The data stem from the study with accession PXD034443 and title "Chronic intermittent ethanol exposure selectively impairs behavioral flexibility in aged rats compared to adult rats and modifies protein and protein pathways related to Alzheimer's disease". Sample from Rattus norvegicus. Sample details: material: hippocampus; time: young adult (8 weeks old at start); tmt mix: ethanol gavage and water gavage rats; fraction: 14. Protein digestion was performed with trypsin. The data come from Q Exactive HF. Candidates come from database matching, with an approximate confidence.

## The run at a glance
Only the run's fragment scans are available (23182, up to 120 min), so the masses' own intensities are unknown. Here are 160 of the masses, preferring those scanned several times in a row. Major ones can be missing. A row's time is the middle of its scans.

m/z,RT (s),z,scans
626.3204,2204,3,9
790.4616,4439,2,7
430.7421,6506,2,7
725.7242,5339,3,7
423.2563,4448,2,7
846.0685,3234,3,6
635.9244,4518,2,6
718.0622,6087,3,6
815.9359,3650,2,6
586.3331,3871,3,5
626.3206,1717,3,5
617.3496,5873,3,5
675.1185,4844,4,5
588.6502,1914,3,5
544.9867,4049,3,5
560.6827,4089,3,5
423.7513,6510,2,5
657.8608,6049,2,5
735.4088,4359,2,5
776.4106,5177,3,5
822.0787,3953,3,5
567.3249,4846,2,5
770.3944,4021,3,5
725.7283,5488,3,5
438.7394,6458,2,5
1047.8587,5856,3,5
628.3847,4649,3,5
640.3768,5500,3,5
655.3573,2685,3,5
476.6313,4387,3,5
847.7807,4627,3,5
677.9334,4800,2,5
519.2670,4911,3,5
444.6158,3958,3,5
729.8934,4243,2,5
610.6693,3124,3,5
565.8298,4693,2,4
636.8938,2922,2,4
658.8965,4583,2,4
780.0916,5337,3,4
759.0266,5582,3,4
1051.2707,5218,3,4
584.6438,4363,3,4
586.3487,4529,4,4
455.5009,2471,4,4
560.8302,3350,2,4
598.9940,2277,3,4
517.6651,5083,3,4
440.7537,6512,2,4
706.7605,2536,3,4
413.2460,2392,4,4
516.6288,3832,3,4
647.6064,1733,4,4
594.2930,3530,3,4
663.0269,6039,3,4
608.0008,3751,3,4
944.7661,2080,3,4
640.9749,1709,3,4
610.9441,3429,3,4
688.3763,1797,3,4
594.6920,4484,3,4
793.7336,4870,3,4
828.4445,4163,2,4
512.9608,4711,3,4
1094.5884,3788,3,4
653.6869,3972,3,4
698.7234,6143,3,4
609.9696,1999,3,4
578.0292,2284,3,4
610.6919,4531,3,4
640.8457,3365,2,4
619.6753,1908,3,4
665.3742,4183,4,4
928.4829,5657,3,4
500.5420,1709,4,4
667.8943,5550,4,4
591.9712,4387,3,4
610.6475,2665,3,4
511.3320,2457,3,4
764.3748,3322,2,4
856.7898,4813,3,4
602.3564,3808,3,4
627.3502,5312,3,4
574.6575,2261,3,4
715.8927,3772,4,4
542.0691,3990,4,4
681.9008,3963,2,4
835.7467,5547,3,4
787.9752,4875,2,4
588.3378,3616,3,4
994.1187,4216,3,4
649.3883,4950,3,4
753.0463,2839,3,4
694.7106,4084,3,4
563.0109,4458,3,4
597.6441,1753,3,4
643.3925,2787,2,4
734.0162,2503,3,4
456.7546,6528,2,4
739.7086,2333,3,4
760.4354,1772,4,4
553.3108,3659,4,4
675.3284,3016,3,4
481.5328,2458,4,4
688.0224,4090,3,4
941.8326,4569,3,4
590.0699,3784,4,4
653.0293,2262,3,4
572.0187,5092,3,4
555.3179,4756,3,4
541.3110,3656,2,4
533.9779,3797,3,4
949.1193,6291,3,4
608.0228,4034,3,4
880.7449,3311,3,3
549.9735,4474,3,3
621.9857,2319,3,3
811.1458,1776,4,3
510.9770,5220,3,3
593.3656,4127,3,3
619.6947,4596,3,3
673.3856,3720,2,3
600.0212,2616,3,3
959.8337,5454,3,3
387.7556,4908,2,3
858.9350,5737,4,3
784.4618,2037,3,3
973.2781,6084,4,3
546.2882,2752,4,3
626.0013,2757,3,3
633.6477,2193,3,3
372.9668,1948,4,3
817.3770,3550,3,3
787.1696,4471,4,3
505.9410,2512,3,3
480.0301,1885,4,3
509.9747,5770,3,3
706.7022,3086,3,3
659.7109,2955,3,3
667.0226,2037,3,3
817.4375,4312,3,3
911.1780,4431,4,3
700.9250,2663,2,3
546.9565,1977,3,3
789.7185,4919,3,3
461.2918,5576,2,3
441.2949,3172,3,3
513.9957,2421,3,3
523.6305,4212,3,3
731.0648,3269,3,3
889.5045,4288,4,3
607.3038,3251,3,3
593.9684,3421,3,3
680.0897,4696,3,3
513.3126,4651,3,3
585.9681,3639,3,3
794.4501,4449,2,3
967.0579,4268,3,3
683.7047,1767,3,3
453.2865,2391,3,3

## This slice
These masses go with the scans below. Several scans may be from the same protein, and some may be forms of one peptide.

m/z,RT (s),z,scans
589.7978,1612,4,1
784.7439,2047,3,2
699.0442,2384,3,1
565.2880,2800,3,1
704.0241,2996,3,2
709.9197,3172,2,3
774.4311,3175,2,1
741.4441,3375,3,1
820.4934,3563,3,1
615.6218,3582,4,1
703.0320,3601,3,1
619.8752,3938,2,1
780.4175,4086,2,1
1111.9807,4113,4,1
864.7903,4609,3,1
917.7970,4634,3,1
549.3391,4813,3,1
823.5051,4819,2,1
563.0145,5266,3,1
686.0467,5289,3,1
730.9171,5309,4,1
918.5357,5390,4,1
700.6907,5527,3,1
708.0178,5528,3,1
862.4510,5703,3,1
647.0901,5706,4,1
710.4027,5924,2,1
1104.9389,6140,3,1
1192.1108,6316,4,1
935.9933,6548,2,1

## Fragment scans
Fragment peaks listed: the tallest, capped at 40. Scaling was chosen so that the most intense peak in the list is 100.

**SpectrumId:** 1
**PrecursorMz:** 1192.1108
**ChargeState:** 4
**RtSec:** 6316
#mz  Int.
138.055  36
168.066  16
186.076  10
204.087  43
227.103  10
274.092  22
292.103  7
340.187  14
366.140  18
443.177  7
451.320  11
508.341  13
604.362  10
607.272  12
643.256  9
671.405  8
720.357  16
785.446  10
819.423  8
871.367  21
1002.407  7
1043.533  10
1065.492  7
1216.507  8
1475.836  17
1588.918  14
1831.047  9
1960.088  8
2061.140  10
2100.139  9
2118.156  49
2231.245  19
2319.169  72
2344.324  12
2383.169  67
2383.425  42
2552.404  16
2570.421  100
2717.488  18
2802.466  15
Ions assigned: 451.320 is y1 +K(tmtpro) | 508.341 is y2 +G | 671.405 is y3 +Y | 785.446 is y4 +N | 1043.533 is y6 +EE | 1475.836 is y7 +K(tmtpro) | 1588.918 is y8 +I | 1831.047 is y10 +EI | 1960.088 is y11 +E | 2061.140 is y12 +T | 2118.156 is y13 +G | 2231.245 is y14 +I | 2344.324 is y15 +L | 2570.421 is y17 +PE | 2717.488 is y18 +F | 607.272 is b5 | 720.357 is b6 +I | 819.423 is b7 +V | 1065.492 is b9 +DM | 2100.139 is y13-H2O | 2552.404 is y17-H2O | 227.103 is internal-PE | 340.187 is internal-PEL | 443.177 is internal-PTED | 643.256 is internal-PTEDAE
Top hit: YSDQLIVDMPTEDAELDLFPELIGTEEIIK(tmtpro)EENYGK(tmtpro)
Confidence: 0.99
Protein: Receptor-type tyrosine-protein phosphatase zeta (Ptprz1, Q62656)

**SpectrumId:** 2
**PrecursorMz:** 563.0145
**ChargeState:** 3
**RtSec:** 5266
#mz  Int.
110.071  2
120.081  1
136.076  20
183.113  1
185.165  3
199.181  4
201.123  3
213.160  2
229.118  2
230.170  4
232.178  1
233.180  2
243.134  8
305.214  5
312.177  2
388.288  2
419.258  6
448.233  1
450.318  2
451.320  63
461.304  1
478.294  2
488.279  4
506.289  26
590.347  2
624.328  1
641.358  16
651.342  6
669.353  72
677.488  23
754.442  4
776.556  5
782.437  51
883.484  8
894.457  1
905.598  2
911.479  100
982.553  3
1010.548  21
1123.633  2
Ions assigned: 451.320 is y1 +K(tmtpro) | 677.488 is y3 +LL | 776.556 is y4 +V | 905.598 is y5 +E | 419.258 is b1 +(tmtpro)-N | 506.289 is b2 +S | 669.353 is b3 +Y | 782.437 is b4 +L | 911.479 is b5 +E | 1010.548 is b6 +V | 1123.633 is b7 +L | 488.279 is b2-H2O | 651.342 is b3-H2O | 894.457 is b5-NH3 | 478.294 is a2 | 641.358 is a3 | 754.442 is a4 | 883.484 is a5 | 982.553 is a6 | 185.165 is internal-VL-CO | 201.123 is internal-EV-CO | 213.160 is internal-VL | 229.118 is internal-EV | 243.134 is internal-LE | 136.076 is imm(Y) | 305.214 is intact tag
Top hit: (tmtpro)-NSYLEVLLK(tmtpro)
Confidence: 0.99
Protein: Protein disulfide-isomerase A6 (Pdia6, Q63081)

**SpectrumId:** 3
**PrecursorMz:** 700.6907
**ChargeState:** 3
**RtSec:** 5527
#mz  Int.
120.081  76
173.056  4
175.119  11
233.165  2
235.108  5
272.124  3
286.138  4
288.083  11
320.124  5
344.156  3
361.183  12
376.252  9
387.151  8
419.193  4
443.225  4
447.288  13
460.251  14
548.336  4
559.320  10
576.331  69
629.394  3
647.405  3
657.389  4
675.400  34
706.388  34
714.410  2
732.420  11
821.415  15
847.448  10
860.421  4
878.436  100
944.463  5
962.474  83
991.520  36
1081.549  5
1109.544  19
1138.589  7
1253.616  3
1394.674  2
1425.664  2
Ions assigned: 175.119 is y1 +R | 361.183 is y3 +GE | 460.251 is y4 +V | 559.320 is y5 +V | 706.388 is y6 +F | 821.415 is y7 +D | 878.436 is y8 +G | 991.520 is y9 +L | 1138.589 is y10 +F | 1253.616 is y11 +D | 1425.664 is y13 +GD | 376.252 is b1 +(tmtpro)-A | 447.288 is b2 +A | 576.331 is b3 +E | 675.400 is b4 +V | 732.420 is b5 +G | 847.448 is b6 +D | 962.474 is b7 +D | 1109.544 is b8 +F | 1394.674 is b11 +LGD | 344.156 is y3-NH3 | 443.225 is y4-NH3 | 860.421 is y8-H2O | 657.389 is b4-H2O | 714.410 is b5-H2O | 944.463 is b7-H2O | 548.336 is a3 | 647.405 is a4 | 1081.549 is a8 | 173.056 is internal-GD | 272.124 is internal-VGD | 286.138 is internal-EVG | 288.083 is internal-GDD | 320.124 is internal-GDF | 387.151 is internal-VGDD | 419.193 is internal-GDFV | 120.081 is imm(F)
Top hit: (tmtpro)-AAEVGDDFLGDFVVGER
Confidence: 0.99
Protein: CAP-GLY domain containing linker protein 2 (Clip2, G3V949)

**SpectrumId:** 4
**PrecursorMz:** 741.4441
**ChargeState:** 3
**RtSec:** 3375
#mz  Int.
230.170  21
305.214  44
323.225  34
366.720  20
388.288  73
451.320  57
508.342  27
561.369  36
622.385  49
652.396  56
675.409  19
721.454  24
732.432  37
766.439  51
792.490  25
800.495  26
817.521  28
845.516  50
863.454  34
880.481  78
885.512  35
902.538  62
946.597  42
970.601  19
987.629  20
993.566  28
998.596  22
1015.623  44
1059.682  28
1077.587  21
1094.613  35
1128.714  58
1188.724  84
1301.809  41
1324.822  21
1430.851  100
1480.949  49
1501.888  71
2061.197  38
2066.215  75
Ions assigned: 451.320 is y1 +K(tmtpro) | 652.396 is y3 +SN | 766.439 is y4 +N | 880.481 is y5 +N | 993.566 is y6 +L | 1094.613 is y7 +T | 561.369 is b2 +K(tmtpro)Q | 675.409 is b3 +N | 732.432 is b4 +G | 366.720 is b4²⁺ | 845.516 is b5 +I | 902.538 is b6 +G | 1015.623 is b7 +I | 1128.714 is b8 +L | 863.454 is y5-NH3 | 1077.587 is y7-NH3 | 885.512 is b6-NH3 | 998.596 is b7-NH3 | 1324.822 is b10-H2O | 817.521 is a5 | 987.629 is a7 | 305.214 is intact tag
Top hit: K(tmtpro)QNGIGILTLNNSNK(tmtpro)
Confidence: 0.99
Protein: Ethylmalonyl-CoA decarboxylase (Echdc1, Q6AYG5)

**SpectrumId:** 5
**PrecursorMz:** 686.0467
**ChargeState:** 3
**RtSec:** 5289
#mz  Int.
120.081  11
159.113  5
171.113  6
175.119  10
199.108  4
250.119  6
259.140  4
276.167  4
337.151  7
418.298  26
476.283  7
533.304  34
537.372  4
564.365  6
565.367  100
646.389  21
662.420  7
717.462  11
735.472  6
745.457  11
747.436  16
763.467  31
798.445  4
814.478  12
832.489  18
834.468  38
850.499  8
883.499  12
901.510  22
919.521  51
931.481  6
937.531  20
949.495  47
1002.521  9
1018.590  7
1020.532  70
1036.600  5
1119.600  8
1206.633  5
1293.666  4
Ions assigned: 175.119 is y1 +R | 276.167 is y2 +T | 476.283 is y4 +SL | 533.304 is y5 +G | 646.389 is y6 +L | 747.436 is y7 +T | 834.468 is y8 +S | 949.495 is y9 +D | 1020.532 is y10 +A | 1119.600 is y11 +V | 1206.633 is y12 +S | 1293.666 is y13 +S | 418.298 is b1 +(tmtpro)-L | 565.367 is b2 +F | 662.420 is b3 +P | 763.467 is b4 +T | 850.499 is b5 +S | 937.531 is b6 +S | 1036.600 is b7 +V | 259.140 is y2-NH3 | 931.481 is y9-H2O | 1002.521 is y10-H2O | 745.457 is b4-H2O | 832.489 is b5-H2O | 919.521 is b6-H2O | 1018.590 is b7-H2O | 537.372 is a2 | 735.472 is a4 | 171.113 is internal-VA | 199.108 is internal-PT | 120.081 is imm(F)
Top hit: (tmtpro)-LFPTSSVADSTLGSLTR
Confidence: 0.99
Protein: Regulating synaptic membrane exocytosis 3, isoform CRA_a (Rims3, A6IRZ7)

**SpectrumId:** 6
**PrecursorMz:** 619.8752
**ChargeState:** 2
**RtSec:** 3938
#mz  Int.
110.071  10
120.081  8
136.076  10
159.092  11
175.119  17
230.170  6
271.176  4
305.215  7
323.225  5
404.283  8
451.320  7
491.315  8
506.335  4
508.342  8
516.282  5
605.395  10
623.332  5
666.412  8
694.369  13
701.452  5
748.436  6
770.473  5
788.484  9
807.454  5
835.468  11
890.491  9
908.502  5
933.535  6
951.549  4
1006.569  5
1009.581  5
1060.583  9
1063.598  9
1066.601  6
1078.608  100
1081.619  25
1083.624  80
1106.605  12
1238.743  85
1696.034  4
Ions assigned: 175.119 is y1 +R | 748.436 is y6 | 835.468 is y7 +S | 404.283 is b1 +(tmtpro)-V | 491.315 is b2 +S | 701.452 is b4 +PI | 788.484 is b5 +S | 951.549 is b6 +Y | 271.176 is y2-NH3 | 770.473 is b5-H2O | 933.535 is b6-H2O | 1238.743 is p | 136.076 is imm(Y) | 305.215 is intact tag
Top hit: (tmtpro)-VSPISYLR
Confidence: 0.99
Protein: Nuclear pore membrane glycoprotein 210 (Nup210, P11654)

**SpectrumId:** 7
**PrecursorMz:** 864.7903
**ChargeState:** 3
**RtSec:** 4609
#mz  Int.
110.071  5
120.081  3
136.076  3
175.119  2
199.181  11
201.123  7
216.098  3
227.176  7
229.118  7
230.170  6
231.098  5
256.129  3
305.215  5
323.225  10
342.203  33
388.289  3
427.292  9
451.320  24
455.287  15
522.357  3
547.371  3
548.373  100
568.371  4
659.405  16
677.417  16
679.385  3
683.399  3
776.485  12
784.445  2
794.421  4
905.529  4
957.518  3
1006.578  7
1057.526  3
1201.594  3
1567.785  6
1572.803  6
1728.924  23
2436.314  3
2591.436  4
Ions assigned: 451.320 is y1 +K(tmtpro) | 548.373 is y2 +P | 677.417 is y3 +E | 776.485 is y4 +V | 905.529 is y5 +E | 1006.578 is y6 +T | 227.176 is b2 +II | 342.203 is b3 +D | 455.287 is b4 +I | 568.371 is b5 +I | 683.399 is b6 +D | 784.445 is b7 +T | 1201.594 is b12 | 659.405 is y3-H2O | 199.181 is a2 | 427.292 is a4 | 201.123 is internal-ID-CO | 216.098 is internal-NT | 229.118 is internal-ID | 231.098 is internal-TE | 305.215 is intact tag
Top hit: IIDIIDTTGSGDVNTATEVEPK(tmtpro)
Confidence: 0.99
Protein: Tripeptidyl-peptidase 2 (Tpp2, Q64560)

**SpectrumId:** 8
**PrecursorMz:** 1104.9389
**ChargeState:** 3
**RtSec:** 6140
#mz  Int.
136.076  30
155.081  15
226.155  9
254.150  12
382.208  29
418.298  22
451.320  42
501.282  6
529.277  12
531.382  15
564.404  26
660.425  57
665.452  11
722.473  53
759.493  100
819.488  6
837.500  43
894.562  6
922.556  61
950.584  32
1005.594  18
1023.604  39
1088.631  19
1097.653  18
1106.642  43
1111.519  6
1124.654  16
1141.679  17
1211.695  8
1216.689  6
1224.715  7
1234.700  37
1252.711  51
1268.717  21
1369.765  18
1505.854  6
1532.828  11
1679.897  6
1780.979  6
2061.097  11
Ions assigned: 451.320 is y1 +K(tmtpro) | 564.404 is y2 +L | 665.452 is y3 +T | 722.473 is y4 +G | 837.500 is y5 +D | 950.584 is y6 +L | 1097.653 is y7 +F | 1211.695 is y8 +N | 1268.717 is y9 +G | 1369.765 is y10 +T | 1532.828 is y11 +Y | 1679.897 is y12 +F | 2061.097 is y16 | 418.298 is b1 +(tmtpro)-I | 531.382 is b2 +L | 660.425 is b3 +E | 759.493 is b4 +V | 922.556 is b5 +Y | 1023.604 is b6 +T | 1124.654 is b7 +T | 1252.711 is b8 +Q | 1505.854 is b11 +PGV | 1780.979 is b13 +QF | 819.488 is y5-H2O | 1005.594 is b6-H2O | 1106.642 is b7-H2O | 1234.700 is b8-H2O | 894.562 is a5 | 1224.715 is a8 | 155.081 is internal-PG | 254.150 is internal-PGV | 382.208 is internal-QPGV | 529.277 is internal-PGVQF | 136.076 is imm(Y)
Top hit: (tmtpro)-ILEVYTTQPGVQFYTGNFLDGTLK(tmtpro)
Confidence: 0.99
Protein: Galactose mutarotase (Galm, Q66HG4)

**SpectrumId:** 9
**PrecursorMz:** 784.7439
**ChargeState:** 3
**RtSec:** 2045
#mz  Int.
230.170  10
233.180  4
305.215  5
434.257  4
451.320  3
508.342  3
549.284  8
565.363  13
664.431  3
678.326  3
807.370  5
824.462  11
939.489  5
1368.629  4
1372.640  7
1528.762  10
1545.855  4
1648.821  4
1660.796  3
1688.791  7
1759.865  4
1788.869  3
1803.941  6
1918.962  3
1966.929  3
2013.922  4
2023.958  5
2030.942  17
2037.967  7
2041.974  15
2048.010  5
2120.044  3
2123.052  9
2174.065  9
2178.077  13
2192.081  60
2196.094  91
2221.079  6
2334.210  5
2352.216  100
Ions assigned: 451.320 is y1 +K(tmtpro) | 508.342 is y2 +G | 565.363 is y3 +G | 664.431 is y4 +V | 824.462 is y5 +C(cam) | 939.489 is y6 +D | 1545.855 is y9 +SSK(tmtpro) | 1803.941 is y11 +EE | 1918.962 is y12 +D | 434.257 is b1 +(tmtpro)-E | 549.284 is b2 +D | 678.326 is b3 +E | 807.370 is b4 +E | 1528.762 is b8 | 1688.791 is b9 +C(cam) | 1660.796 is a9 | 2352.216 is p | 305.215 is intact tag
Top hit: (tmtpro)-EDEESSK(tmtpro)DC(cam)VGGK(tmtpro)
Confidence: 0.99
Protein: E3 ubiquitin-protein ligase TRIP12 (Trip12, F1LP64)

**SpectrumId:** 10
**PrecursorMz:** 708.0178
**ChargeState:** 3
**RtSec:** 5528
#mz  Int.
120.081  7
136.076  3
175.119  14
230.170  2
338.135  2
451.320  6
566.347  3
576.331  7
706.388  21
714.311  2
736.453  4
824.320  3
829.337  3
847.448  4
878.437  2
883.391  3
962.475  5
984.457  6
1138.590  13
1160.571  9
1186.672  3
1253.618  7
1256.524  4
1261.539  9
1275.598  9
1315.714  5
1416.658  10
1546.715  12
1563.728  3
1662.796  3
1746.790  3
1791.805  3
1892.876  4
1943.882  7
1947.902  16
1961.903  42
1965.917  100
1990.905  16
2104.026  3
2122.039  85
Relative to scan 3, this peptide measures about 21.98 Da heavier. Shared peaks include that scan's b3, b6, y1, y6, y8 and y10. Shifted by that mass: that scan's b7 to 984.457, b11 to 1416.658, y11 to 1275.598.
Ions assigned: 175.119 is y1 +R | 706.388 is y6 | 878.437 is y8 +GD | 1138.590 is y10 +FL | 1275.598 is y11 +D(na) | 1546.715 is y14 +VGD | 1746.790 is y16 +AE | 576.331 is b3 +(tmtpro)-AAE | 847.448 is b6 +VGD | 984.457 is b7 +D(na) | 1416.658 is b11 | 1563.728 is b12 +F | 1662.796 is b13 +V | 2122.039 is p | 120.081 is imm(F)
Top hit: (tmtpro)-AAEVGDDFLGDFVVGER + a sodium ion in place of a proton (+21.982 Da) (site open)
Confidence: 0.90
Protein: CAP-GLY domain containing linker protein 2 (Clip2, G3V949)

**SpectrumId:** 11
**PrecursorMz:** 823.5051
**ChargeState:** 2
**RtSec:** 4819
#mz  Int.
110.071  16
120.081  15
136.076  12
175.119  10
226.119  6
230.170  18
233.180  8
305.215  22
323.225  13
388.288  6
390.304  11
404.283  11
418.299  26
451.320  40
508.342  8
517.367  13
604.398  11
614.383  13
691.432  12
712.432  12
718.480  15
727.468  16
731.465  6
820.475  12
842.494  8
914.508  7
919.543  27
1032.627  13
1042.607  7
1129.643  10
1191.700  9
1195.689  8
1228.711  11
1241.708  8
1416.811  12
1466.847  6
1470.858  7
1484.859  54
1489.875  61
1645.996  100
Ions assigned: 451.320 is y1 +K(tmtpro) | 614.383 is y2 +Y | 727.468 is y3 +L | 842.494 is y4 +D | 1042.607 is y6 +SL | 1129.643 is y7 +S | 1228.711 is y8 +V | 418.299 is b1 +(tmtpro)-I | 517.367 is b2 +V | 604.398 is b3 +S | 691.432 is b4 +S | 919.543 is b6 +LD | 1032.627 is b7 +L | 1195.689 is b8 +Y | 390.304 is a1 | 1645.996 is p | 136.076 is imm(Y) | 305.215 is intact tag
Top hit: (tmtpro)-IVSSLDLYK(tmtpro)
Confidence: 0.99
Protein: Sacsin (Sacs, D4A1D3)

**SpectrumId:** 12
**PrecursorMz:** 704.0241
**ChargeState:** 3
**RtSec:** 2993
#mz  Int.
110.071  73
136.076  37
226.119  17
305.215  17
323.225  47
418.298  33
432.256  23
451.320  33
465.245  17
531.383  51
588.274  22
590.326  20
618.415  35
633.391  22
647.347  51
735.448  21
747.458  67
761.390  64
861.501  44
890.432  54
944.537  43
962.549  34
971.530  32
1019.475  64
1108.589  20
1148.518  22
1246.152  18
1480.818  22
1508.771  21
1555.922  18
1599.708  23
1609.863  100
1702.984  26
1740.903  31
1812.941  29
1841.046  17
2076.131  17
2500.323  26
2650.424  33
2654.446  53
Ions assigned: 432.256 is y4 | 590.326 is y6 +GT | 647.347 is y7 +G | 761.390 is y8 +N | 890.432 is y9 +E | 1019.475 is y10 +E | 1148.518 is y11 +E | 418.298 is b1 +(tmtpro)-L | 531.383 is b2 +L | 618.415 is b3 +S | 747.458 is b4 +E | 861.501 is b5 +N | 962.549 is b6 +T | 944.537 is b6-H2O | 305.215 is intact tag
Top hit: (tmtpro)-LLSENTEEENGGTGVTR
Confidence: 0.99
Protein: Receptor-type tyrosine-protein phosphatase zeta (Ptprz1, Q62656)

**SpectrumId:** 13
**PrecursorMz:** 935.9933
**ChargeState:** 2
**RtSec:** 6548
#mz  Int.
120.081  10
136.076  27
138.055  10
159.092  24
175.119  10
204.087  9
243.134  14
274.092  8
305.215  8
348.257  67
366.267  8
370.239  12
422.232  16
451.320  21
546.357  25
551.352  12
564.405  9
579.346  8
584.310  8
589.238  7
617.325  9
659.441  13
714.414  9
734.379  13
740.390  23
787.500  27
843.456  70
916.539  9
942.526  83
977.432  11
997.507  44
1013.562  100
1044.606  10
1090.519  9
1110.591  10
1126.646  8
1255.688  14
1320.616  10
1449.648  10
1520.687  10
Ions assigned: 551.352 is b2 +(tmtpro)-FV | 714.414 is b3 +Y | 843.456 is b4 +E | 942.526 is b5 +V | 1013.562 is b6 +A | 1126.646 is b7 +L | 1255.688 is b8 +E | 243.134 is internal-LE | 120.081 is imm(F) | 136.076 is imm(Y) | 305.215 is intact tag
Top hit: (tmtpro)-FVYEVALEYLSSF
Confidence: 0.99
Protein: protein-tyrosine-phosphatase (Ptprt, A0ABK0M3K7)

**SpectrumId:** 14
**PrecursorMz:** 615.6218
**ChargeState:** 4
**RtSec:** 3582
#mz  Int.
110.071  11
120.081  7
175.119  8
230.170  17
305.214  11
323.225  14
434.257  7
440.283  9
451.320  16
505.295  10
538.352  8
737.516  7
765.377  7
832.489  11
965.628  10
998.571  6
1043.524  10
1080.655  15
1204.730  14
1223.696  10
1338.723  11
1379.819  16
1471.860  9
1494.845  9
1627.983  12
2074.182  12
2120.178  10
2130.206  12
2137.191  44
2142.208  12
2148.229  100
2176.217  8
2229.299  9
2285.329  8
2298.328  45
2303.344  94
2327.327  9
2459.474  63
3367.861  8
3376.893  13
Ions assigned: 451.320 is y1 +K(tmtpro) | 538.352 is y2 +S | 832.489 is y4 +FF | 1379.819 is y6 +K(tmtpro)D | 1494.845 is y7 +D | 737.516 is b1 +(tmtpro)-K(tmtpro) | 965.628 is b3 +LD | 1080.655 is b4 +D | 1627.983 is b6 +K(tmtpro)D | 2459.474 is p | 120.081 is imm(F) | 305.214 is intact tag
Top hit: (tmtpro)-K(tmtpro)LDDK(tmtpro)DFFSK(tmtpro)
Confidence: 0.99
Protein: Copine 4 (Cpne4, A0ABK0LVU1)

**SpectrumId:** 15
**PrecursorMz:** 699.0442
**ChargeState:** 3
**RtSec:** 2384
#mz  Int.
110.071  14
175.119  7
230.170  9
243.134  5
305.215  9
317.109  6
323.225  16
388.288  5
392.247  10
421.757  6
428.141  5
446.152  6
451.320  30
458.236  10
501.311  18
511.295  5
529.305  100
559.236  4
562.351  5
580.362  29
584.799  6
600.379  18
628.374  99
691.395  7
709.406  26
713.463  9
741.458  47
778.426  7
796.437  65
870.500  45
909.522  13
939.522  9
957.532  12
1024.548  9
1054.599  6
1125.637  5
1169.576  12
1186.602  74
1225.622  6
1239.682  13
Ions assigned: 451.320 is y1 +K(tmtpro) | 580.362 is y2 +E | 709.406 is y3 +E | 796.437 is y4 +S | 909.522 is y5 +L | 1024.548 is y6 +D | 1225.622 is y8 +SN | 392.247 is b1 +(tmtpro)-S | 529.305 is b2 +H | 628.374 is b3 +V | 741.458 is b4 +I | 870.500 is b5 +E | 957.532 is b6 +S | 1186.602 is b8 +ND | 562.351 is y2-H2O | 691.395 is y3-H2O | 778.426 is y4-H2O | 511.295 is b2-H2O | 939.522 is b6-H2O | 1169.576 is b8-NH3 | 584.799 is b8-H2O²⁺ | 501.311 is a2 | 600.379 is a3 | 713.463 is a4 | 243.134 is internal-IE | 317.109 is internal-SND | 446.152 is internal-ESND | 110.071 is imm(H) | 305.215 is intact tag
Top hit: (tmtpro)-SHVIESNDLSEEK(tmtpro)
Confidence: 0.99
Protein: CAP-GLY domain containing linker protein 2 (Clip2, G3V949)

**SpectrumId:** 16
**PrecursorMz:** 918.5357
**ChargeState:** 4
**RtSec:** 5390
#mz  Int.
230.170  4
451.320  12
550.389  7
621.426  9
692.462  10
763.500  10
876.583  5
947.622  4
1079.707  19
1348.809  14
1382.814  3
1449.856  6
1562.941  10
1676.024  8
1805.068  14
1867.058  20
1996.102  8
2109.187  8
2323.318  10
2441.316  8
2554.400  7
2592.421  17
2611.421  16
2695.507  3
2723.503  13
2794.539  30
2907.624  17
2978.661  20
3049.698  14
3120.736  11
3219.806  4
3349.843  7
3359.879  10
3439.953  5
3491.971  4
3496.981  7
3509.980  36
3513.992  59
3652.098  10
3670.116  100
Ions assigned: no assignments
Top hit: unknown

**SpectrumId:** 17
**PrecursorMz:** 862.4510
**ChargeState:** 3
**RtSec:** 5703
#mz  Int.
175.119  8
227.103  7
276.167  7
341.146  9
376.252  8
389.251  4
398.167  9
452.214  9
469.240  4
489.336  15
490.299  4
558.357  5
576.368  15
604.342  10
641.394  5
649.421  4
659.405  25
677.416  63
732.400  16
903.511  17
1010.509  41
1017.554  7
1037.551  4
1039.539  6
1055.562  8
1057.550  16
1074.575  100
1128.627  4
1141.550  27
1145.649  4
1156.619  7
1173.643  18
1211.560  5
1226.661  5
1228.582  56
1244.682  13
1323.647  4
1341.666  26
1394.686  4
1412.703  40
Ions assigned: 175.119 is y1 +R | 276.167 is y2 +T | 389.251 is y3 +L | 490.299 is y4 +T | 604.342 is y5 +N | 732.400 is y6 +Q | 1010.509 is y8 +FM | 1141.550 is y9 +M | 1228.582 is y10 +S | 1341.666 is y11 +L | 1412.703 is y12 +A | 376.252 is b1 +(tmtpro)-A | 489.336 is b2 +L | 576.368 is b3 +S | 677.416 is b4 +T | 903.511 is b6 +PE | 1017.554 is b7 +N | 1074.575 is b8 +G | 1173.643 is b9 +V | 1244.682 is b10 +A | 1211.560 is y10-NH3 | 1323.647 is y11-H2O | 1394.686 is y12-H2O | 558.357 is b3-H2O | 659.405 is b4-H2O | 1057.550 is b8-NH3 | 1156.619 is b9-NH3 | 1226.661 is b10-H2O | 649.421 is a4 | 1145.649 is a9 | 227.103 is internal-PE | 341.146 is internal-PEN | 398.167 is internal-PENG
Top hit: (tmtpro)-ALSTPENGVALSMFMQNTLTR
Confidence: 0.99
Protein: Ethylmalonyl-CoA decarboxylase (Echdc1, Q6AYG5)

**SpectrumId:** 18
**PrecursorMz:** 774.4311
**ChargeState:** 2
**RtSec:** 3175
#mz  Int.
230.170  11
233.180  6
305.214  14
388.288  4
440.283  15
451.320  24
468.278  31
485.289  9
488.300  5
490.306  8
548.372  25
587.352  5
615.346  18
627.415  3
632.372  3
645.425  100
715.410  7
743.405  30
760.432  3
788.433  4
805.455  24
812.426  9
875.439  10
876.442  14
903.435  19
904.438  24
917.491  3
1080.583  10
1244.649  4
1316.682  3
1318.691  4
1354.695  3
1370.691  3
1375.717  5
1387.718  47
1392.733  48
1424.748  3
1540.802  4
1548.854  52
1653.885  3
Ions assigned: 451.320 is y1 +K(tmtpro) | 548.372 is y2 +P | 645.425 is y3 +P | 805.455 is y4 +C(cam) | 1080.583 is y6 +FQ | 468.278 is b1 +(tmtpro)-Y | 615.346 is b2 +F | 743.405 is b3 +Q | 903.435 is b4 +C(cam) | 627.415 is y3-H2O | 788.433 is y4-NH3 | 440.283 is a1 | 587.352 is a2 | 715.410 is a3 | 875.439 is a4 | 305.214 is intact tag
Top hit: (tmtpro)-YFQC(cam)PPK(tmtpro)
Confidence: 0.99
Protein: CAP-GLY domain containing linker protein 2 (Clip2, G3V949)

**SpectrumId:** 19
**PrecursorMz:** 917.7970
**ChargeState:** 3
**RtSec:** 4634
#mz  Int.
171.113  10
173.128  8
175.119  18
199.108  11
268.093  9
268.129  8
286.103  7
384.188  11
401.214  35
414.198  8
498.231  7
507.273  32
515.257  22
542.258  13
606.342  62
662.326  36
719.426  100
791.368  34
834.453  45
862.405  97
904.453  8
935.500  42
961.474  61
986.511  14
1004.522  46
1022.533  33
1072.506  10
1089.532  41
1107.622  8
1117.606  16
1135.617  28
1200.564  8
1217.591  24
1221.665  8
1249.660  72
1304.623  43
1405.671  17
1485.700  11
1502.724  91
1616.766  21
Ions assigned: 175.119 is y1 +R | 401.214 is y3 +PE | 515.257 is y4 +N | 662.326 is y5 +F | 791.368 is y6 +E | 862.405 is y7 +A | 961.474 is y8 +V | 1089.532 is y9 +Q | 1217.591 is y10 +Q | 1304.623 is y11 +S | 1405.671 is y12 +T | 1502.724 is y13 +P | 1616.766 is y14 +N | 507.273 is b2 +(tmtpro)-SD | 606.342 is b3 +V | 719.426 is b4 +L | 834.453 is b5 +N(deam) | 935.500 is b6 +T | 1022.533 is b7 +S | 1135.617 is b8 +L | 1249.660 is b9 +N | 384.188 is y3-NH3 | 498.231 is y4-NH3 | 1072.506 is y9-NH3 | 1200.564 is y10-NH3 | 1485.700 is y13-NH3 | 1004.522 is b7-H2O | 1117.606 is b8-H2O | 1107.622 is a8 | 1221.665 is a9 | 171.113 is internal-VA | 199.108 is internal-PT | 414.198 is internal-PTSQ | 542.258 is internal-PTSQQ
Top hit: (tmtpro)-SDVLN(deam)TSLNPTSQQVAEFNPER
Confidence: 0.99
Protein: Receptor-type tyrosine-protein phosphatase zeta (Ptprz1, Q62656)

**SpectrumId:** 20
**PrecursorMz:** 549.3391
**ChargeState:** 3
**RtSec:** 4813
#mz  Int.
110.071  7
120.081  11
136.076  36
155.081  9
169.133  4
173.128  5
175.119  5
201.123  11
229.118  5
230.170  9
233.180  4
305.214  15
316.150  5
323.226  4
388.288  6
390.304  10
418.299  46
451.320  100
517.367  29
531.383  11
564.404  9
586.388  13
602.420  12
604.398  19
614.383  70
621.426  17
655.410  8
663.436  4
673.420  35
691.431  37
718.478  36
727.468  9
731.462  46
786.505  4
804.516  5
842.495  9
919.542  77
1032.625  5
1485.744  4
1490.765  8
The same neutral mass as scan 11, at another charge and at about the same time. The peaks in common include that scan's b3, b4, b6, b7, y1, y2, y3 and y4.
Ions assigned: 451.320 is y1 +K(tmtpro) | 614.383 is y2 +Y | 727.468 is y3 +L | 842.495 is y4 +D | 418.299 is b1 +(tmtpro)-I | 517.367 is b2 +V | 604.398 is b3 +S | 691.431 is b4 +S | 804.516 is b5 +L | 919.542 is b6 +D | 1032.625 is b7 +L | 586.388 is b3-H2O | 673.420 is b4-H2O | 786.505 is b5-H2O | 390.304 is a1 | 663.436 is a4 | 173.128 is internal-SL-CO | 201.123 is internal-SL | 229.118 is internal-LD | 316.150 is internal-SLD | 136.076 is imm(Y) | 305.214 is intact tag
Top hit: (tmtpro)-IVSSLDLYK(tmtpro)
Confidence: 0.99
Protein: Sacsin (Sacs, D4A1D3)

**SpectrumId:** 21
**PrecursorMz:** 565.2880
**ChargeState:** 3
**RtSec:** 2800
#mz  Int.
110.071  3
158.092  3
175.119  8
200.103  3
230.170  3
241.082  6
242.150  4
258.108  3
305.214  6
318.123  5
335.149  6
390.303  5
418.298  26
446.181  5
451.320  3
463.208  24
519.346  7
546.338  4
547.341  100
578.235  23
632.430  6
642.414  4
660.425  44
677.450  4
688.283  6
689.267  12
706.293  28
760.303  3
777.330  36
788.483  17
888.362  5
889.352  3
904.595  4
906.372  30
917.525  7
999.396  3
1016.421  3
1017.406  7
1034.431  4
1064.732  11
Ions assigned: 175.119 is y1 +R | 335.149 is y2 +C(cam) | 463.208 is y3 +Q | 578.235 is y4 +D | 706.293 is y5 +Q | 777.330 is y6 +A | 906.372 is y7 +E | 1034.431 is y8 +Q | 418.298 is b1 +(tmtpro)-L | 547.341 is b2 +E | 660.425 is b3 +L | 788.483 is b4 +Q | 917.525 is b5 +E | 158.092 is y1-NH3 | 318.123 is y2-NH3 | 446.181 is y3-NH3 | 688.283 is y5-H2O | 689.267 is y5-NH3 | 760.303 is y6-NH3 | 888.362 is y7-H2O | 889.352 is y7-NH3 | 1016.421 is y8-H2O | 1017.406 is y8-NH3 | 642.414 is b3-H2O | 390.303 is a1 | 519.346 is a2 | 632.430 is a3 | 200.103 is internal-AQ | 242.150 is internal-LQ | 258.108 is internal-QE | 305.214 is intact tag
Top hit: (tmtpro)-LELQEAQDQC(cam)R
Confidence: 0.99
Protein: CAP-GLY domain containing linker protein 2 (Clip2, G3V949)

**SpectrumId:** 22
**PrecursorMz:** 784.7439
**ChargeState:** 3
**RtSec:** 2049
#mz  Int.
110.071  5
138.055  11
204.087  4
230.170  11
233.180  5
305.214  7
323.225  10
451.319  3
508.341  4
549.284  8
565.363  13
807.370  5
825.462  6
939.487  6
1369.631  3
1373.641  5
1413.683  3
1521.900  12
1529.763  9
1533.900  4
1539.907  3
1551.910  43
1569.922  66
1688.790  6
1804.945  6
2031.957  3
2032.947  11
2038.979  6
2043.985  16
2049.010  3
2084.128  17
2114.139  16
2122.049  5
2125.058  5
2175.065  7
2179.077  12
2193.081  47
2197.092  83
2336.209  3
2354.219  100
The same precursor as scan 9 and at about the same time. Recurring here: that scan's b2, b4, b9, y1, y2, y3 and y6.
Ions assigned: 451.319 is y1 +K(tmtpro) | 508.341 is y2 +G | 565.363 is y3 +G | 939.487 is y6 +DC(cam)V | 549.284 is b2 +(tmtpro)-ED | 807.370 is b4 +EE | 1688.790 is b9 | 305.214 is intact tag
Top hit: (tmtpro)-EDEESSK(tmtpro)DC(cam)VGGK(tmtpro)
Confidence: 0.90
Protein: E3 ubiquitin-protein ligase TRIP12 (Trip12, F1LP64)

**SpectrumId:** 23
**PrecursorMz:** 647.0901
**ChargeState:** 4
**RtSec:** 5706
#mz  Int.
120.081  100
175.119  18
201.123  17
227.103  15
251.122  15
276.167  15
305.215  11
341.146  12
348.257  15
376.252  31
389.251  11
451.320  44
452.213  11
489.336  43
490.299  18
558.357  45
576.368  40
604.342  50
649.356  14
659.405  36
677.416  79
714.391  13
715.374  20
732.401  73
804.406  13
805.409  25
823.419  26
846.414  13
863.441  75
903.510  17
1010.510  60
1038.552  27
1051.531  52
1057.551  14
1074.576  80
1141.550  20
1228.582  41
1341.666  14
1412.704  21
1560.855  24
The same neutral mass as scan 17, at another charge and at about the same time. Recurring here: that scan's y4, y5, y6, y8, y9, y10, y11 and y12.
Ions assigned: 175.119 is y1 +R | 276.167 is y2 +T | 389.251 is y3 +L | 490.299 is y4 +T | 604.342 is y5 +N | 732.401 is y6 +Q | 863.441 is y7 +M | 1010.510 is y8 +F | 1141.550 is y9 +M | 1228.582 is y10 +S | 1341.666 is y11 +L | 1412.704 is y12 +A | 376.252 is b1 +(tmtpro)-A | 489.336 is b2 +L | 576.368 is b3 +S | 677.416 is b4 +T | 903.510 is b6 +PE | 1074.576 is b8 +NG | 714.391 is y6-H2O | 715.374 is y6-NH3 | 846.414 is y7-NH3 | 558.357 is b3-H2O | 659.405 is b4-H2O | 1057.551 is b8-NH3 | 348.257 is a1 | 201.123 is internal-LS | 227.103 is internal-PE | 341.146 is internal-PEN | 120.081 is imm(F) | 305.215 is intact tag
Top hit: (tmtpro)-ALSTPENGVALSMFMQNTLTR
Confidence: 0.99
Protein: Ethylmalonyl-CoA decarboxylase (Echdc1, Q6AYG5)

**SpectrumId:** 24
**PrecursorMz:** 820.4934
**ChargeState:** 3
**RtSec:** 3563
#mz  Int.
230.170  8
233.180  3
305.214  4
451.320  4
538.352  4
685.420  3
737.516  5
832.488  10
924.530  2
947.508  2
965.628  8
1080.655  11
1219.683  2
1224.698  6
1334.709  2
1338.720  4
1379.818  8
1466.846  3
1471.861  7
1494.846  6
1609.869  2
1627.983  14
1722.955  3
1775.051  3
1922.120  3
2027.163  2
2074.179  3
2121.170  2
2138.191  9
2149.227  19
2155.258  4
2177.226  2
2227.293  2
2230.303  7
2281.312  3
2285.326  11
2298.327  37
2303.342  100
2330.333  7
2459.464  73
Same neutral mass as scan 14, in a different charge state and at about the same time. Recurring here: that scan's b3, b4, b6, y1, y2, y4, y6 and y7.
Ions assigned: 451.320 is y1 +K(tmtpro) | 538.352 is y2 +S | 685.420 is y3 +F | 832.488 is y4 +F | 947.508 is y5 +D | 1379.818 is y6 +K(tmtpro) | 1494.846 is y7 +D | 1609.869 is y8 +D | 1722.955 is y9 +L | 737.516 is b1 +(tmtpro)-K(tmtpro) | 965.628 is b3 +LD | 1080.655 is b4 +D | 1627.983 is b6 +K(tmtpro)D | 1775.051 is b7 +F | 1922.120 is b8 +F | 2459.464 is p | 305.214 is intact tag
Top hit: (tmtpro)-K(tmtpro)LDDK(tmtpro)DFFSK(tmtpro)
Confidence: 0.99
Protein: Copine 4 (Cpne4, A0ABK0LVU1)

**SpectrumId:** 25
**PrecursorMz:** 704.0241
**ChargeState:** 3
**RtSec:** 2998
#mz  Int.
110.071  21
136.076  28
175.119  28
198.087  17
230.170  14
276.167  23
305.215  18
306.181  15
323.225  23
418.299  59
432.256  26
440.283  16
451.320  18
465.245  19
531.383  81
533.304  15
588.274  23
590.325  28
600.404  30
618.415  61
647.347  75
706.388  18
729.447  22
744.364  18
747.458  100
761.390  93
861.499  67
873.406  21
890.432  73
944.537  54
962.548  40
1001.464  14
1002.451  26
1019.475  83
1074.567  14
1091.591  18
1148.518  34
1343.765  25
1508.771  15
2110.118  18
Same precursor as scan 12 and at about the same time. Recurring here: scan 12's b6, y4, y6, y7, y8, y9, y10 and y11.
Ions assigned: 175.119 is y1 +R | 276.167 is y2 +T | 432.256 is y4 +GV | 533.304 is y5 +T | 590.325 is y6 +G | 647.347 is y7 +G | 761.390 is y8 +N | 890.432 is y9 +E | 1019.475 is y10 +E | 1148.518 is y11 +E | 418.299 is b1 +(tmtpro)-L | 531.383 is b2 +L | 618.415 is b3 +S | 747.458 is b4 +E | 861.499 is b5 +N | 962.548 is b6 +T | 1091.591 is b7 +E | 744.364 is y8-NH3 | 873.406 is y9-NH3 | 1001.464 is y10-H2O | 1002.451 is y10-NH3 | 600.404 is b3-H2O | 729.447 is b4-H2O | 944.537 is b6-H2O | 1074.567 is b7-NH3 | 305.215 is intact tag
Top hit: (tmtpro)-LLSENTEEENGGTGVTR
Confidence: 0.99
Protein: Receptor-type tyrosine-protein phosphatase zeta (Ptprz1, Q62656)

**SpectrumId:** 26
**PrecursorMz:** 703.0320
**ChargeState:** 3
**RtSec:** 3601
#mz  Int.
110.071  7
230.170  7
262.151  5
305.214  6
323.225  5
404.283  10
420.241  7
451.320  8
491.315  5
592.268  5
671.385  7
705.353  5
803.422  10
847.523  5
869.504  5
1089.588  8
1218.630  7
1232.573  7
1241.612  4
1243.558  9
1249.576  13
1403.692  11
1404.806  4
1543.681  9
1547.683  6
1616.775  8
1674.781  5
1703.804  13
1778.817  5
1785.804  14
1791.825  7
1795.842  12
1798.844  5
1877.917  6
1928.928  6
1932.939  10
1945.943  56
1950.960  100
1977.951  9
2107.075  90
Ions assigned: 451.320 is y1 +K(tmtpro) | 869.504 is y5 | 1089.588 is y7 +GY | 1218.630 is y8 +E | 1616.775 is y12 | 1703.804 is y13 +S | 404.283 is b1 +(tmtpro)-V | 491.315 is b2 +S | 1543.681 is b12 | 2107.075 is p | 305.214 is intact tag
Top hit: (tmtpro)-VSPDGEEGYPGELK(tmtpro) and a sodium ion in place of a proton (+21.982 Da), position not fixed by the fragments
Confidence: 0.40
Protein: Galactose mutarotase (Galm, Q66HG4), if the peptide is right

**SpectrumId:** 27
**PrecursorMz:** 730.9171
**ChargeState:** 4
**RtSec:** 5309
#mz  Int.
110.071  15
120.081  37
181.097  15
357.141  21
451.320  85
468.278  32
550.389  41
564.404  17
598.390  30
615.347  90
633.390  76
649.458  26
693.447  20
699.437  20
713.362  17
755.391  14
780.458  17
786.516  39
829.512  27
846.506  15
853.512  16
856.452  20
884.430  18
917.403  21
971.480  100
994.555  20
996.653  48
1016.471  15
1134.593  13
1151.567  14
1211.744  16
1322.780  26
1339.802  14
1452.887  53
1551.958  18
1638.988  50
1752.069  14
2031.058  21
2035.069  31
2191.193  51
Ions assigned: 451.320 is y1 +K(tmtpro) | 550.389 is y2 +V | 649.458 is y3 +V | 786.516 is y4 +H | 996.653 is y6 +PI | 1211.744 is y8 +NT | 1339.802 is y9 +Q | 1452.887 is y10 +L | 1551.958 is y11 +V | 1638.988 is y12 +S | 1752.069 is y13 +L | 468.278 is b1 +(tmtpro)-Y | 615.347 is b2 +F | 856.452 is b5 +PGS | 971.480 is b6 +D | 1322.780 is y9-NH3 | 1151.567 is b8-H2O | 357.141 is internal-PGSD | 110.071 is imm(H) | 120.081 is imm(F)
Top hit: (tmtpro)-YFPGSDPTLSVLQNTPIHVVK(tmtpro)
Confidence: 0.99
Protein: Sacsin (Sacs, D4A1D3)

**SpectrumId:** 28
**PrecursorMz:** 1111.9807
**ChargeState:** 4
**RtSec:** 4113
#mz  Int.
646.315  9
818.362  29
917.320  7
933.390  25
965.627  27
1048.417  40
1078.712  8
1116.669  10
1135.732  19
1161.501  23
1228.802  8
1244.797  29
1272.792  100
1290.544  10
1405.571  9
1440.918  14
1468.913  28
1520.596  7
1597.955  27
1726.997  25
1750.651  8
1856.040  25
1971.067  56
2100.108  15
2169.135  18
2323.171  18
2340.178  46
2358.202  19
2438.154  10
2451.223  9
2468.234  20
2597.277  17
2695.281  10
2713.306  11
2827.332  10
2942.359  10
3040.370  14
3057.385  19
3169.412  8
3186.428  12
Ions assigned: no assignments
Top hit: unknown

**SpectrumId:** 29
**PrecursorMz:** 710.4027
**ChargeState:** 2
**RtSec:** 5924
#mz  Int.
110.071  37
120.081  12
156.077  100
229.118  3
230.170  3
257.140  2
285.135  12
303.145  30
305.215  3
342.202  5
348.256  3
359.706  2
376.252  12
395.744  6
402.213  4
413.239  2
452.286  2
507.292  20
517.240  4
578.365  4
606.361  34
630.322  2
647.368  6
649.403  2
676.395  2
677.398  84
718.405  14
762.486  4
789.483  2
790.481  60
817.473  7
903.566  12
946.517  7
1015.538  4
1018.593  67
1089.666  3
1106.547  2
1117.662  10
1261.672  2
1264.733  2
Ions assigned: 156.077 is y1 +H | 303.145 is y2 +F | 402.213 is y3 +V | 517.240 is y4 +D | 630.322 is y5 +I | 376.252 is b1 +(tmtpro)-A | 507.292 is b2 +M | 606.361 is b3 +V | 677.398 is b4 +A | 790.481 is b5 +L | 903.566 is b6 +I | 1018.593 is b7 +D | 1117.662 is b8 +V | 1264.733 is b9 +F | 285.135 is y2-H2O | 348.256 is a1 | 578.365 is a3 | 649.403 is a4 | 762.486 is a5 | 1089.666 is a8 | 229.118 is internal-ID | 342.202 is internal-LID | 413.239 is internal-ALID | 110.071 is imm(H) | 120.081 is imm(F) | 305.215 is intact tag
Top hit: (tmtpro)-AMVALIDVFH
Confidence: 0.99
Protein: Protein S100-B (S100b, P04631)

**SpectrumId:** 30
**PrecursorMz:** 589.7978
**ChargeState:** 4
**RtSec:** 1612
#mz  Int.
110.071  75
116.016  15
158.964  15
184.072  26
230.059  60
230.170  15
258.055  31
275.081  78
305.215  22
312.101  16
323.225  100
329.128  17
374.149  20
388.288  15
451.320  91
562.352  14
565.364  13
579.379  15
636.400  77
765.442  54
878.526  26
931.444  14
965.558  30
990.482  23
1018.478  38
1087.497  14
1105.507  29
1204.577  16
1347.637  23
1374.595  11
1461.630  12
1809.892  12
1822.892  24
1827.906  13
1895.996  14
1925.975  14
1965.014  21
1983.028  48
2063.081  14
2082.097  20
Ions assigned: 451.320 is y1 +K(tmtpro) | 579.379 is y2 +Q | 636.400 is y3 +G | 765.442 is y4 +E | 878.526 is y5 +L | 965.558 is y6 +S | 562.352 is y2-NH3 | 1374.595 is b10-NH3 | 1461.630 is b11-NH3 | 110.071 is imm(H) | 305.215 is intact tag
Top hit: (tmtpro)-C(cam)NVSSEGSEHSLEGQK(tmtpro)
Confidence: 0.90
Protein: Receptor-type tyrosine-protein phosphatase zeta (Ptprz1, Q62656)

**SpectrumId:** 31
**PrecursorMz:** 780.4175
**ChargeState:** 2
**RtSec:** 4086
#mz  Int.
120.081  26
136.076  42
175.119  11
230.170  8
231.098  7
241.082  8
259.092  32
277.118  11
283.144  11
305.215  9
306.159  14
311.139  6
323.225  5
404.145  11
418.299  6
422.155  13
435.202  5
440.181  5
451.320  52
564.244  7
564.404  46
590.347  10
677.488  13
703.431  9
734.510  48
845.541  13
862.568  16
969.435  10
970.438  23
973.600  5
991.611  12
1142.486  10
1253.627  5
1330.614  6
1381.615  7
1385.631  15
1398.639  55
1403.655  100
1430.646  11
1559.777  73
Ions assigned: 451.320 is y1 +K(tmtpro) | 564.404 is y2 +L | 677.488 is y3 +L | 734.510 is y4 +G | 862.568 is y5 +Q | 991.611 is y6 +E | 259.092 is b2 +EE | 422.155 is b3 +Y | 845.541 is y5-NH3 | 973.600 is y6-H2O | 241.082 is b2-H2O | 404.145 is b3-H2O | 231.098 is a2 | 277.118 is internal-FE | 283.144 is internal-YF-CO | 311.139 is internal-YF | 440.181 is internal-EYF | 120.081 is imm(F) | 136.076 is imm(Y) | 305.215 is intact tag
Top hit: EEYFEQGLLK(tmtpro)
Confidence: 0.99
Protein: Receptor-type tyrosine-protein phosphatase zeta (Ptprz1, Q62656)

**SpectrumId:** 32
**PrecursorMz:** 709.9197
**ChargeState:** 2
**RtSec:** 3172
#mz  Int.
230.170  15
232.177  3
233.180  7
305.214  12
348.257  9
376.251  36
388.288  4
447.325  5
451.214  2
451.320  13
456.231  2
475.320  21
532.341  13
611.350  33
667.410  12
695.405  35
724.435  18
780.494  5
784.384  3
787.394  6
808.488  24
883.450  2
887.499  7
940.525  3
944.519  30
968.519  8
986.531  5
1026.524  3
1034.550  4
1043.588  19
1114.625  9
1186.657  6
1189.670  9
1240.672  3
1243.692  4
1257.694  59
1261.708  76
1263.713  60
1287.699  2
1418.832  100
Ions assigned: 451.320 is y1 +K(tmtpro) | 611.350 is y2 +C(cam) | 724.435 is y3 +I | 887.499 is y4 +Y | 944.519 is y5 +G | 1043.588 is y6 +V | 376.251 is b1 +(tmtpro)-A | 475.320 is b2 +V | 532.341 is b3 +G | 695.405 is b4 +Y | 808.488 is b5 +I | 968.519 is b6 +C(cam) | 348.257 is a1 | 447.325 is a2 | 667.410 is a4 | 780.494 is a5 | 940.525 is a6 | 1418.832 is p | 305.214 is intact tag
Top hit: (tmtpro)-AVGYIC(cam)K(tmtpro)
Confidence: 0.99
Protein: N-acylneuraminate cytidylyltransferase (Cmas, P69060)

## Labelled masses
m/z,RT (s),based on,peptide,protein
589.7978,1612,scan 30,(tmtpro)-C(cam)NVSSEGSEHSLEGQK(tmtpro),Ptprz1
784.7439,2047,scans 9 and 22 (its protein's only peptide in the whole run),(tmtpro)-EDEESSK(tmtpro)DC(cam)VGGK(tmtpro),Trip12 (rests on one peptide)
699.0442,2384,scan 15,(tmtpro)-SHVIESNDLSEEK(tmtpro),Clip2
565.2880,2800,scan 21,(tmtpro)-LELQEAQDQC(cam)R,Clip2
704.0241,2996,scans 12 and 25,(tmtpro)-LLSENTEEENGGTGVTR,Ptprz1
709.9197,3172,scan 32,(tmtpro)-AVGYIC(cam)K(tmtpro),Cmas
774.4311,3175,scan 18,(tmtpro)-YFQC(cam)PPK(tmtpro),Clip2
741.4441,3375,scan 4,K(tmtpro)QNGIGILTLNNSNK(tmtpro),Echdc1
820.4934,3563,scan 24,(tmtpro)-K(tmtpro)LDDK(tmtpro)DFFSK(tmtpro),Cpne4
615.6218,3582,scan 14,(tmtpro)-K(tmtpro)LDDK(tmtpro)DFFSK(tmtpro),Cpne4
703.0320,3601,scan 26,(tmtpro)-VSPDGEEGYPGELK(tmtpro) with a sodium ion in place of a proton (+21.982 Da); the site is not settled (only a guess),"Galm, if the peptide is right"
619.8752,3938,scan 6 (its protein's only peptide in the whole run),(tmtpro)-VSPISYLR,Nup210 (rests on one peptide)
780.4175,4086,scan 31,EEYFEQGLLK(tmtpro),Ptprz1
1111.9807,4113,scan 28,not assigned,-
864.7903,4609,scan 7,IIDIIDTTGSGDVNTATEVEPK(tmtpro),Tpp2
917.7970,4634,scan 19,(tmtpro)-SDVLN(deam)TSLNPTSQQVAEFNPER,Ptprz1
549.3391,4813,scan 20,(tmtpro)-IVSSLDLYK(tmtpro),Sacs
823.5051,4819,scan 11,(tmtpro)-IVSSLDLYK(tmtpro),Sacs
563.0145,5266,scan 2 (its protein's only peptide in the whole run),(tmtpro)-NSYLEVLLK(tmtpro),Pdia6 (rests on one peptide)
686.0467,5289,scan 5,(tmtpro)-LFPTSSVADSTLGSLTR,Rims3
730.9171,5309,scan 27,(tmtpro)-YFPGSDPTLSVLQNTPIHVVK(tmtpro),Sacs
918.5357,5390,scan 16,not assigned,-
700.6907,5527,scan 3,(tmtpro)-AAEVGDDFLGDFVVGER,Clip2
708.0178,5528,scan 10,"(tmtpro)-AAEVGDDFLGDFVVGER and a sodium ion in place of a proton (+21.982 Da), position not fixed by the fragments",Clip2
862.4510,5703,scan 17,(tmtpro)-ALSTPENGVALSMFMQNTLTR,Echdc1
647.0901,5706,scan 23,(tmtpro)-ALSTPENGVALSMFMQNTLTR,Echdc1
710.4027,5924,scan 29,(tmtpro)-AMVALIDVFH,S100b
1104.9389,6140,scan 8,(tmtpro)-ILEVYTTQPGVQFYTGNFLDGTLK(tmtpro),Galm
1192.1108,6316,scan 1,YSDQLIVDMPTEDAELDLFPELIGTEEIIK(tmtpro)EENYGK(tmtpro),Ptprz1
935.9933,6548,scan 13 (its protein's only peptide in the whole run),(tmtpro)-FVYEVALEYLSSF,Ptprt (rests on one peptide)

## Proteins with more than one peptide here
- Scans 1, 12, 19, 25, 30 and 31: 5 peptides of Receptor-type tyrosine-protein phosphatase zeta (Ptprz1, Q62656). These scans cover residues 133-148, 400-435, 493-514, 1274-1283 and 1482-1498 of its 2316 residues.
- Scans 3, 10, 15, 18 and 21: 4 peptides of CAP-GLY domain containing linker protein 2 (Clip2, G3V949). These scans cover residues 69-85, 270-276, 717-727 and 807-819 of its 1047 residues.
- Scans 4, 17 and 23: 2 peptides of Ethylmalonyl-CoA decarboxylase (Echdc1, Q6AYG5). These scans cover residues 52-66 and 114-134 of its 299 residues.
- Scans 11, 20 and 27: 2 peptides of Sacsin (Sacs, D4A1D3). These scans cover residues 2943-2963 and 4246-4254 of its 4590 residues.